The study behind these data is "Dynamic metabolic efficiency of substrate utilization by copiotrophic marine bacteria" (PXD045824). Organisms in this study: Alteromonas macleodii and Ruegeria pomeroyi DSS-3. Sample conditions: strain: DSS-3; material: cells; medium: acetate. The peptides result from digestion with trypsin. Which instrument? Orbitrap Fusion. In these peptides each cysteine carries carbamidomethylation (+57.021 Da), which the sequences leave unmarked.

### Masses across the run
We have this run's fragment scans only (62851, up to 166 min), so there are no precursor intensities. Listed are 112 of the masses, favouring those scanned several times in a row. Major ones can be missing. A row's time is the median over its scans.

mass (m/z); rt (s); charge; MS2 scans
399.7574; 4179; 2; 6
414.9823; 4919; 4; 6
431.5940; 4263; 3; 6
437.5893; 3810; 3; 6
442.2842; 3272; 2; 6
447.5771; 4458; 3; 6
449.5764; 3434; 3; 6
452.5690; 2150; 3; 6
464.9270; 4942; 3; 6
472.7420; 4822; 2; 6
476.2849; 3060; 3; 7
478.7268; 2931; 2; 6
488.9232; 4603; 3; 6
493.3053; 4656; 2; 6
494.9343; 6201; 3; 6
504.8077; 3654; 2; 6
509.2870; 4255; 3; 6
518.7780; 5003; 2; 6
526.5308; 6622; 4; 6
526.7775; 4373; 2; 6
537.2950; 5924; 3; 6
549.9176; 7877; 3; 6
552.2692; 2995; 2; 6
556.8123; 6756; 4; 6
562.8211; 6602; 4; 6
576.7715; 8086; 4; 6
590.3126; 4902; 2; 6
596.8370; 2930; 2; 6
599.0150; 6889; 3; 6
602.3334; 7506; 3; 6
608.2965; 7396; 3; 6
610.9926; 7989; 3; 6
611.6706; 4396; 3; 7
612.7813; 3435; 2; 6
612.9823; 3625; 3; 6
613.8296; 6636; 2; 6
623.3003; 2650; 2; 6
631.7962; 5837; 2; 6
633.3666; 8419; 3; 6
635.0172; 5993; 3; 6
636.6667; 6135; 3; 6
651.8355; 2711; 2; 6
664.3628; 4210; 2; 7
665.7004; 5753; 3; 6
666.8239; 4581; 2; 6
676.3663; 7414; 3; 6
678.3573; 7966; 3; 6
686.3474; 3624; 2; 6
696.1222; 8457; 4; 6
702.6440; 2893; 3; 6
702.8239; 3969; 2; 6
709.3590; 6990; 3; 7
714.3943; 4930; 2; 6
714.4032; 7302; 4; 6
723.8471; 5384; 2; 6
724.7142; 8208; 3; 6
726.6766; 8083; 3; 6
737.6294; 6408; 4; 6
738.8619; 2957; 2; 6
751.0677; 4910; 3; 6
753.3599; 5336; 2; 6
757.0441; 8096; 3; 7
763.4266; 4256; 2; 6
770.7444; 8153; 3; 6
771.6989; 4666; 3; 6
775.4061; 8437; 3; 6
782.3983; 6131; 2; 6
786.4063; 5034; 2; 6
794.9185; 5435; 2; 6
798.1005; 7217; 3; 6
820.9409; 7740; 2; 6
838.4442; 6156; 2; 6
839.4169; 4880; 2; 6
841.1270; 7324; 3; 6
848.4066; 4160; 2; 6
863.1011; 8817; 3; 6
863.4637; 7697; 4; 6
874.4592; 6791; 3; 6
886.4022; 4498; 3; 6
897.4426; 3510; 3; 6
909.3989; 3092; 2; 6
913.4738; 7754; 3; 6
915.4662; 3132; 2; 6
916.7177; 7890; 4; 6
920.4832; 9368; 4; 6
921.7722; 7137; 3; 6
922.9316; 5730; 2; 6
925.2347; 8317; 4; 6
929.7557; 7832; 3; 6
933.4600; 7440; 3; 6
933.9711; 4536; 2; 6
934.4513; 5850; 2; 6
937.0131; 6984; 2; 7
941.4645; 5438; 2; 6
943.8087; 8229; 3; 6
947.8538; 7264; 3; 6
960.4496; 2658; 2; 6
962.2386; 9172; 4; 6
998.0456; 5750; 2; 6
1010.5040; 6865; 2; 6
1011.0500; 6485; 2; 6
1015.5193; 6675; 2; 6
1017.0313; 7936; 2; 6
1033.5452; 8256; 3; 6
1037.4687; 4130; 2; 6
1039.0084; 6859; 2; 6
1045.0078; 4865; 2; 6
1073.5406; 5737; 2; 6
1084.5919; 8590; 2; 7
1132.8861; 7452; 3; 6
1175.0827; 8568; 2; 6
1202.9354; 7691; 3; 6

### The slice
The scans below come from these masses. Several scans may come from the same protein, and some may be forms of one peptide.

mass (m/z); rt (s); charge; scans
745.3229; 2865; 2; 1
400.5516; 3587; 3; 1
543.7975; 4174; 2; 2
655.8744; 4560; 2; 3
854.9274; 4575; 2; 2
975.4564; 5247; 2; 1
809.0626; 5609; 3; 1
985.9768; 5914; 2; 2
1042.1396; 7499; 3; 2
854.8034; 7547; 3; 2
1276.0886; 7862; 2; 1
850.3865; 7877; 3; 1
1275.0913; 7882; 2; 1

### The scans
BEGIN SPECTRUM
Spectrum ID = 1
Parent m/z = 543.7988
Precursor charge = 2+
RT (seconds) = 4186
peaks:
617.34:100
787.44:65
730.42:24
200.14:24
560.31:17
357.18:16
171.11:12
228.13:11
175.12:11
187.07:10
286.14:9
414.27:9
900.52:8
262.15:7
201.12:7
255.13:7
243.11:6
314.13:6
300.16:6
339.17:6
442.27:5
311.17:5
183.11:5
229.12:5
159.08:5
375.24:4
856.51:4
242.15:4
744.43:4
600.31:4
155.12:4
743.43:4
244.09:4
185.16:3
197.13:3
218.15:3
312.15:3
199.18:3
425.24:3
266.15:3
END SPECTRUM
Leading candidate: ADLGLGGQLSR
Est. probability: 99%
From: TPR domain protein (SPO2072, Q5LRQ3)
Identified fragments: y1 = 175.12 | y2 = 262.15 | y3 = 375.24 | y5 = 560.31 | y6 = 617.34 | y7 = 730.42 | y8 = 787.44 | y9 = 900.52 | b2 = 187.07 | b3 = 300.16 | b4 = 357.18 | y6-17 = 600.31 | b4-18 = 339.17 | a2 = 159.08 | int LG = 171.11 | int LS-18 = 183.11 | int LS = 201.12 | int GLG = 228.13 | int DL = 229.12 | int QL = 242.15 | int GGQ = 243.11 | int DLG = 286.14

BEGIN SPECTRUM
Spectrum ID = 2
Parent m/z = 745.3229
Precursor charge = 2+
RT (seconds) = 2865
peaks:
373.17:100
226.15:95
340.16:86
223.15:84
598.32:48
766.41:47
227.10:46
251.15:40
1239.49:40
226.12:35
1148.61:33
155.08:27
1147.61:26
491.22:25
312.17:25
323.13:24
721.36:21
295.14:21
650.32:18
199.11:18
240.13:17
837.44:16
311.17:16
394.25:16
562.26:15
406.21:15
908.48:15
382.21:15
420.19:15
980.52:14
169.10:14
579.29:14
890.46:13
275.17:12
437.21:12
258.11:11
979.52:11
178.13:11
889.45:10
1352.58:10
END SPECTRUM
Leading candidate: HISDDQMQEMGAK
Est. probability: 90%
From: Spermidine/putrescine ABC transporter, periplasmic substrate-binding protein (SPO2007, Q5LRW4)
Identified fragments: y3 = 275.17 | y4 = 406.21 | y11 = 1239.49 | y12 = 1352.58 | b2 = 251.15 | a2 = 223.15

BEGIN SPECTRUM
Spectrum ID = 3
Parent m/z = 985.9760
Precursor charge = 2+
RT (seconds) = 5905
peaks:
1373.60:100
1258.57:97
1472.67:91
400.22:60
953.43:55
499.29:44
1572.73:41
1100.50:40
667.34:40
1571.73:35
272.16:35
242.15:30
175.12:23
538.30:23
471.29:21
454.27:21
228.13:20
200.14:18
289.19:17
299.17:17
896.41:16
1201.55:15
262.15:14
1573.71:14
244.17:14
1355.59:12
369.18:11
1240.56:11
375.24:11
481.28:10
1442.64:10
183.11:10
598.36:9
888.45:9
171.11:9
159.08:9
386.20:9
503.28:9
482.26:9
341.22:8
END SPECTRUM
Leading candidate: TGIQVVDGTFGGGDEYLSR
Est. probability: 99%
From: Spermidine/putrescine ABC transporter, periplasmic substrate-binding protein (SPO2007, Q5LRW4)
Identified fragments: y1 = 175.12 | y2 = 262.15 | y3 = 375.24 | y4 = 538.30 | y5 = 667.34 | y8 = 896.41 | y9 = 953.43 | y10 = 1100.50 | y11 = 1201.55 | y12 = 1258.57 | y13 = 1373.60 | y14 = 1472.67 | y15 = 1571.73 | b2 = 159.08 | b3 = 272.16 | b4 = 400.22 | b5 = 499.29 | b6 = 598.36 | y12-18 = 1240.56 | y13-18 = 1355.59 | b5-18 = 481.28 | b5-17 = 482.26 | a3 = 244.17 | a5 = 471.29 | int GI = 171.11 | int QV-28 = 200.14 | int QV = 228.13 | int IQ = 242.15 | int GIQ = 299.17 | int IQV = 341.22 | y15+i = 1572.73

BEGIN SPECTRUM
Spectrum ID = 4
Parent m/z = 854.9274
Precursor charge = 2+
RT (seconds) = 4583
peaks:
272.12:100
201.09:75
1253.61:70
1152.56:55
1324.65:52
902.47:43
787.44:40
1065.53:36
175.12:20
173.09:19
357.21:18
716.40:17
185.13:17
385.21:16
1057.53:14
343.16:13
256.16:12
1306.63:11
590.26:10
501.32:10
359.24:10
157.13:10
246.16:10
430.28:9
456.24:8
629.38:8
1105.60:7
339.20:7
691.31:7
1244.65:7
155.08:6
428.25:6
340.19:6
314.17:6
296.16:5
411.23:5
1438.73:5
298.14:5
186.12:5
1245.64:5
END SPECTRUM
Leading candidate: AEALATSYDASQAALAR
Est. probability: 99%
From: TPR domain protein (SPO2072, Q5LRQ3)
Identified fragments: y1 = 175.12 | y2 = 246.16 | y3 = 359.24 | y4 = 430.28 | y5 = 501.32 | y6 = 629.38 | y7 = 716.40 | y8 = 787.44 | y9 = 902.47 | y10 = 1065.53 | y11 = 1152.56 | y12 = 1253.61 | y13 = 1324.65 | b2 = 201.09 | b3 = 272.12 | b4 = 385.21 | b5 = 456.24 | y13-18 = 1306.63 | a2 = 173.09 | a4 = 357.21 | a5 = 428.25 | int AL-28 = 157.13 | int AL = 185.13 | int ALA = 256.16 | int EAL-18 = 296.16 | int EAL = 314.17

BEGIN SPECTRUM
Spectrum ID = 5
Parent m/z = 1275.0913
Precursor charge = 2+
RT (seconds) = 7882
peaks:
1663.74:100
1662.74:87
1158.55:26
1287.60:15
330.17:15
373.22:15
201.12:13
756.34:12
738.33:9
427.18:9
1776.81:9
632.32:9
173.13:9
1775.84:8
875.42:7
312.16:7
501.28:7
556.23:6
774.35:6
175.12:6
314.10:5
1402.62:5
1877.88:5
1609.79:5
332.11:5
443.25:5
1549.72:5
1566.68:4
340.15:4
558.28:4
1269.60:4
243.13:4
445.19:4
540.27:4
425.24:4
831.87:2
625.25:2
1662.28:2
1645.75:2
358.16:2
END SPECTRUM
Leading candidate: SIELDDTLPYDEPWGWMQPTR
Est. probability: 99%
From: TPR domain protein (SPO2072, Q5LRQ3)
Identified fragments: y1 = 175.12 | y3 = 373.22 | y4 = 501.28 | y5 = 632.32 | y7 = 875.42 | y9 = 1158.55 | y10 = 1287.60 | y11 = 1402.62 | y13 = 1662.74 | y13^2 = 831.87 | y14 = 1775.84 | b2 = 201.12 | b3 = 330.17 | b4 = 443.25 | b5 = 558.28 | b7 = 774.35 | b3-18 = 312.16 | b4-18 = 425.24 | b5-18 = 540.27 | b7-18 = 756.34 | a2 = 173.13 | int IE = 243.13 | int DDT-18 = 314.10 | int DDT = 332.11 | int ELD-18 = 340.15 | int ELD = 358.16 | int LDDT = 445.19 | y13+i = 1663.74

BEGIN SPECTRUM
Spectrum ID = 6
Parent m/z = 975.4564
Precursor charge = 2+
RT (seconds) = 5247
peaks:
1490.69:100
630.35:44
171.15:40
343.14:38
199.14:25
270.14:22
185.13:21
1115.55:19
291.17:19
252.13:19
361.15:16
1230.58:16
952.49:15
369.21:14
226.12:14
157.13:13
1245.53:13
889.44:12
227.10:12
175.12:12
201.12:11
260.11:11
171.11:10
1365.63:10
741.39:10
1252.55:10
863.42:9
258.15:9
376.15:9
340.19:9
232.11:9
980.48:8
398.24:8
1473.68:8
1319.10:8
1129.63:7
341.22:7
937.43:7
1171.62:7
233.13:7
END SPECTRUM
Leading candidate: LSCVPYDYGTTGLAYNR
Est. probability: 90%
From: Spermidine/putrescine ABC transporter, periplasmic substrate-binding protein (SPO2007, Q5LRW4)
Identified fragments: y1 = 175.12 | y9 = 952.49 | y10 = 1115.55 | y11 = 1230.58 | y13 = 1490.69 | b2 = 201.12 | b3 = 361.15 | y13-17 = 1473.68 | b3-18 = 343.14 | int PYD = 376.15

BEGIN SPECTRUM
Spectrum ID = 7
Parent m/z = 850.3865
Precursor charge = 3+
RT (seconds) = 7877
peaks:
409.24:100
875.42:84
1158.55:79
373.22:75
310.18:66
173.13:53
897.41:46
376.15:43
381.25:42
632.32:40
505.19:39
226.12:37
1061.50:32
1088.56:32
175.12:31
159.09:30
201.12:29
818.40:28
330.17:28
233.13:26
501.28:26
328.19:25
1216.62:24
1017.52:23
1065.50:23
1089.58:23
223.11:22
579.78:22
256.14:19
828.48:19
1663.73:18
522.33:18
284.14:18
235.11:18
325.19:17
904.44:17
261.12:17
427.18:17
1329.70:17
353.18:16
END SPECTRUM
Same neutral mass as scan 5, in a different charge state and at about the same time. Recurring here: that scan's b2, b3, y1, y3, y4, y5, y7 and y9.
Leading candidate: SIELDDTLPYDEPWGWMQPTR
Est. probability: 90%
From: TPR domain protein (SPO2072, Q5LRQ3)
Identified fragments: y1 = 175.12 | y3 = 373.22 | y4 = 501.28 | y5 = 632.32 | y6 = 818.40 | y7 = 875.42 | y8 = 1061.50 | y9 = 1158.55 | y9^2 = 579.78 | b2 = 201.12 | b3 = 330.17 | a2 = 173.13 | int QP = 226.12 | int PY-28 = 233.13 | int PW-28 = 256.14 | int PY = 261.12 | int PW = 284.14 | int PYD = 376.15 | int PYDE = 505.19 | imm. W = 159.09

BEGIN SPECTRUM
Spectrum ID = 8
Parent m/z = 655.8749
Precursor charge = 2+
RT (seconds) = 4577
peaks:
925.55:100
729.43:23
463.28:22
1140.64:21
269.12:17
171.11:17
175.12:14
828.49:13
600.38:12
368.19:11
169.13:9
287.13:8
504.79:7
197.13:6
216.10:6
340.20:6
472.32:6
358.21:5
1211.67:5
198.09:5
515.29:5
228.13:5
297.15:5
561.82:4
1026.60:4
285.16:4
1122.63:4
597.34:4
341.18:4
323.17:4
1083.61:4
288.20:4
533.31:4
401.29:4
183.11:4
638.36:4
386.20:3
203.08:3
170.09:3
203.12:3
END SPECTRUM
Leading candidate: VAGGTPVEQALIR
Est. probability: 99%
From: TPR domain protein (SPO2072, Q5LRQ3)
Identified fragments: y1 = 175.12 | y2 = 288.20 | y3 = 401.29 | y4 = 472.32 | y5 = 600.38 | y6 = 729.43 | y7 = 828.49 | y8 = 925.55 | y8^2 = 463.28 | y9 = 1026.60 | y10 = 1083.61 | y11 = 1140.64 | y12 = 1211.67 | b2 = 171.11 | b3 = 228.13 | b4 = 285.16 | b5 = 386.20 | y9-18^2 = 504.79 | y10-18^2 = 533.31 | y11-18 = 1122.63 | y11-18^2 = 561.82 | y12-18^2 = 597.34 | b5-18 = 368.19 | a5 = 358.21 | int PV-28 = 169.13 | int PV = 197.13 | int GGT-18 = 198.09 | int GGT = 216.10 | int AGGT = 287.13

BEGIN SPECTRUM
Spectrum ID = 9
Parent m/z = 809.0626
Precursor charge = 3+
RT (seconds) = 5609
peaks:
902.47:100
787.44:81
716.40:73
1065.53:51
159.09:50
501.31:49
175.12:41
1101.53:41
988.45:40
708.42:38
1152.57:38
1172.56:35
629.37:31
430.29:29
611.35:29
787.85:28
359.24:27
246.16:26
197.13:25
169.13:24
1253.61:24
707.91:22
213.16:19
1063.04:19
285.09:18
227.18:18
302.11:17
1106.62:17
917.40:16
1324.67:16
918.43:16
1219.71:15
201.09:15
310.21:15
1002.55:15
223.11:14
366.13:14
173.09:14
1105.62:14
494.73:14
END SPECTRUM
Compared with scan 4, the neutral mass is about 716.33 Da heavier. Recurring here: scan 4's y5, y6, y7, y8, y9, y10, y11 and y12. Moved by the same mass: that scan's b2 to 917.40 (b8 here), b3 to 988.45 (b9 here), b4 to 1101.53 (b10 here), b5 to 1172.56 (b11 here).
Leading candidate: WDSATRAEALATSYDASQAALAR
Est. probability: 99%
From: TPR domain protein (SPO2072, Q5LRQ3)
Identified fragments: y1 = 175.12 | y2 = 246.16 | y3 = 359.24 | y5 = 501.31 | y6 = 629.37 | y7 = 716.40 | y8 = 787.44 | y9 = 902.47 | y10 = 1065.53 | y11 = 1152.57 | y12 = 1253.61 | b2 = 302.11 | b8 = 917.40 | b9 = 988.45 | b9^2 = 494.73 | b10 = 1101.53 | b11 = 1172.56 | int AT = 173.09 | int AE = 201.09 | int SYD = 366.13 | imm. W = 159.09

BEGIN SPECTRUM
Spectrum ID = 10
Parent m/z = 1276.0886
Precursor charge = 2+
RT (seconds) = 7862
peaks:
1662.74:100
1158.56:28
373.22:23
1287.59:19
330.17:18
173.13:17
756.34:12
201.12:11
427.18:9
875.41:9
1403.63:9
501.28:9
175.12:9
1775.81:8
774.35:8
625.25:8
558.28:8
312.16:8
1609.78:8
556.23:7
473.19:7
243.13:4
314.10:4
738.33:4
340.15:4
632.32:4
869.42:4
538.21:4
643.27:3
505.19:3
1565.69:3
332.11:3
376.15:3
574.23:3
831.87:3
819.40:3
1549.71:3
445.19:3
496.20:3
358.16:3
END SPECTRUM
Leading candidate: SIELDDTLPYDEPWGWMQPTR at M+2
Est. probability: 98%
From: TPR domain protein (SPO2072, Q5LRQ3)
Identified fragments: y1 = 175.12 | y3 = 373.22 | y4 = 501.28 | y5 = 632.32 | y7 = 875.41 | y9 = 1158.56 | y10 = 1287.59 | y12 = 1565.69 | y13 = 1662.74 | y13^2 = 831.87 | y14 = 1775.81 | b2 = 201.12 | b3 = 330.17 | b5 = 558.28 | b7 = 774.35 | b3-18 = 312.16 | b7-18 = 756.34 | b8-18 = 869.42 | a2 = 173.13 | int IE = 243.13 | int DDT-18 = 314.10 | int DDT = 332.11 | int ELD-18 = 340.15 | int ELD = 358.16 | int PYD = 376.15 | int LDDT = 445.19 | int ELDD = 473.19 | int PYDE = 505.19

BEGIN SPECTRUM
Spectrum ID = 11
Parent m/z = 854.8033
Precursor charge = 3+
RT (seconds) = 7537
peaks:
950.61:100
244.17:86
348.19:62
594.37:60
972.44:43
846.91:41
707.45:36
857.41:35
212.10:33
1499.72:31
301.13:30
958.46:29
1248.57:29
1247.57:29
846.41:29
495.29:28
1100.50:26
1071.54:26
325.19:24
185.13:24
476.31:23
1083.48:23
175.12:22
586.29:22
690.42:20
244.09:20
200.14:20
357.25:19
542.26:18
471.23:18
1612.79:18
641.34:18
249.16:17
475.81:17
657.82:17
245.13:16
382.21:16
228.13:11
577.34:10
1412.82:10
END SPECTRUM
Leading candidate: YHGLGLTSELNEANIPNLGLVIPK
Est. probability: 90%
From: Spermidine/putrescine ABC transporter, periplasmic substrate-binding protein (SPO2007, Q5LRW4)
Identified fragments: y2 = 244.17 | y3 = 357.25 | y9 = 950.61 | y9^2 = 475.81 | b2 = 301.13 | b4 = 471.23 | b6 = 641.34 | b9 = 958.46 | b10 = 1071.54 | b12^2 = 657.82 | b14 = 1499.72 | b15 = 1612.79 | b16-18^2 = 846.41 | b16-17^2 = 846.91 | int LN-28 = 200.14 | int PN = 212.10 | int LN = 228.13 | int NE = 244.09 | int NIP = 325.19 | int PNLG = 382.21 | int PNLGL = 495.29

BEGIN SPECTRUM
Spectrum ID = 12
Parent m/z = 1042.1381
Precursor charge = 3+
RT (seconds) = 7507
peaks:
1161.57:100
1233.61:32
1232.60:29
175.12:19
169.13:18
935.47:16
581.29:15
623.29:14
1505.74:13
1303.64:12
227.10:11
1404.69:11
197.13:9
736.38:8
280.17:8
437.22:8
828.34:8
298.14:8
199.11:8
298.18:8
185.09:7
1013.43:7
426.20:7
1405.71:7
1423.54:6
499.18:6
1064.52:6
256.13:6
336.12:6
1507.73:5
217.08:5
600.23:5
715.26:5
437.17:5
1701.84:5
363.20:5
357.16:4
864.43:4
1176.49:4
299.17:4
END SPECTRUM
Leading candidate: TDYGYDLGQYSCPVTTAAPEAQLWFDR
Est. probability: 99%
From: TPR domain protein (SPO2072, Q5LRQ3)
Identified fragments: y1 = 175.12 | y3 = 437.22 | y4 = 623.29 | y5 = 736.38 | y6 = 864.43 | y7 = 935.47 | y8 = 1064.52 | y9 = 1161.57 | y9^2 = 581.29 | y10 = 1232.60 | y11 = 1303.64 | y12 = 1404.69 | y13 = 1505.74 | y15 = 1701.84 | b2 = 217.08 | b4 = 437.17 | b5 = 600.23 | b6 = 715.26 | b7 = 828.34 | b9 = 1013.43 | b10 = 1176.49 | b12 = 1423.54 | int PV-28 = 169.13 | int PV = 197.13 | int PE-28 = 199.11 | int PE = 227.10 | int PVT-18 = 280.17 | int APE = 298.14 | int PVT = 298.18 | int LGQ = 299.17 | int DYG = 336.12 | int CPV = 357.16 | int PEAQ = 426.20 | int DYGY = 499.18 | y10+i = 1233.61

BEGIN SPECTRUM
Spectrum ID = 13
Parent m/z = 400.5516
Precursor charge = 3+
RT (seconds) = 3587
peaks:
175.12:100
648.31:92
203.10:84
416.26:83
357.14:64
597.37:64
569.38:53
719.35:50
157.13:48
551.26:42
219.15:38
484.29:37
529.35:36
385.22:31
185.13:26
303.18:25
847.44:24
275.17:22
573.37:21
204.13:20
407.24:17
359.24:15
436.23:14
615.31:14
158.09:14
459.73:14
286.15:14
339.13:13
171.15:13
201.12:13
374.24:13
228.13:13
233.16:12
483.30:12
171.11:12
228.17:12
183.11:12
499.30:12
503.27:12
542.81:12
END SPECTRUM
Leading candidate: TNPGSDVILQR
Est. probability: 90%
From: Dihydrofolate synthase/folylpolyglutamate synthase (folC, Q5LLV3)
Identified fragments: y1 = 175.12 | y2 = 303.18 | y3 = 416.26 | y4 = 529.35 | y1-17 = 158.09 | y2-17 = 286.15 | int PGSD = 357.14
Probably co-isolated: IAAVKAPGFGDR, 3+, precursor 401.23. Ions: b2 = 185.13 | y5 = 551.26 | y6 = 648.31 | y7 = 719.35 | y8 = 847.44

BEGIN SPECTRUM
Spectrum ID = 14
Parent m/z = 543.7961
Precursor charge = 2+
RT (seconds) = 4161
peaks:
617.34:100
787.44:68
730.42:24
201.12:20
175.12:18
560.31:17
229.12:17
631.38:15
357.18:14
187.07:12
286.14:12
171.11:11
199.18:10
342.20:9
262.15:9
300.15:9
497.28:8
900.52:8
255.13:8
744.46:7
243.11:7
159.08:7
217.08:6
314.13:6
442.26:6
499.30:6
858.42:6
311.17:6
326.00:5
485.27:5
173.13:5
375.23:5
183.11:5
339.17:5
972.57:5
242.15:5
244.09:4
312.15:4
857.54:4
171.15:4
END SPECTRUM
The same precursor as scan 1 and at about the same time. Recurring here: that scan's y1, y2, y3, y5, y6, y7, y8 and y9.
Leading candidate: ADLGLGGQLSR
Est. probability: 99%
From: TPR domain protein (SPO2072, Q5LRQ3)
Identified fragments: y1 = 175.12 | y2 = 262.15 | y3 = 375.23 | y5 = 560.31 | y6 = 617.34 | y7 = 730.42 | y8 = 787.44 | y9 = 900.52 | b2 = 187.07 | b3 = 300.15 | b4 = 357.18 | b4-18 = 339.17 | a2 = 159.08 | int LG = 171.11 | int LS-28 = 173.13 | int LS-18 = 183.11 | int LS = 201.12 | int QL = 242.15 | int GGQ = 243.11 | int DLG = 286.14
Probably co-isolated: IDLIGKDAIK, 2+, precursor 543.33. Ions: b2 = 229.12 | b3 = 342.20 | y6 = 631.38 | y7 = 744.46 | y8 = 857.54 | y9 = 972.57

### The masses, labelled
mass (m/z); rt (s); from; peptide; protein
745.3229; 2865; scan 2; HISDDQMQEMGAK; Spermidine/putrescine ABC transporter, periplasmic substrate-binding protein (Q5LRW4)
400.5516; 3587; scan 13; TNPGSDVILQR; folC
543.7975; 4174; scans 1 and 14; ADLGLGGQLSR; TPR domain protein (Q5LRQ3)
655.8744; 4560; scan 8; VAGGTPVEQALIR; TPR domain protein (Q5LRQ3)
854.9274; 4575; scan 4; AEALATSYDASQAALAR; TPR domain protein (Q5LRQ3)
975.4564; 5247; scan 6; LSCVPYDYGTTGLAYNR; Spermidine/putrescine ABC transporter, periplasmic substrate-binding protein (Q5LRW4)
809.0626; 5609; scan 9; WDSATRAEALATSYDASQAALAR; TPR domain protein (Q5LRQ3)
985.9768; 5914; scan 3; TGIQVVDGTFGGGDEYLSR; Spermidine/putrescine ABC transporter, periplasmic substrate-binding protein (Q5LRW4)
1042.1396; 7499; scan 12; TDYGYDLGQYSCPVTTAAPEAQLWFDR; TPR domain protein (Q5LRQ3)
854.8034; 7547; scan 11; YHGLGLTSELNEANIPNLGLVIPK; Spermidine/putrescine ABC transporter, periplasmic substrate-binding protein (Q5LRW4)
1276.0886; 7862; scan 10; SIELDDTLPYDEPWGWMQPTR at M+2; TPR domain protein (Q5LRQ3)
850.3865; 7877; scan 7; SIELDDTLPYDEPWGWMQPTR; TPR domain protein (Q5LRQ3)
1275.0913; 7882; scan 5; SIELDDTLPYDEPWGWMQPTR; TPR domain protein (Q5LRQ3)

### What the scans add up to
- Scans 1, 4, 5, 7, 8, 9, 10, 12 and 14: 6 peptides of TPR domain protein (SPO2072, Q5LRQ3). These scans cover residues 4-30, 79-114, 445-465 and 487-497 of its 557 residues.
- Scans 2, 3, 6 and 11: 4 peptides of Spermidine/putrescine ABC transporter, periplasmic substrate-binding protein (SPO2007, Q5LRW4). These scans cover residues 81-99, 122-145, 158-174 and 176-188 of its 383 residues.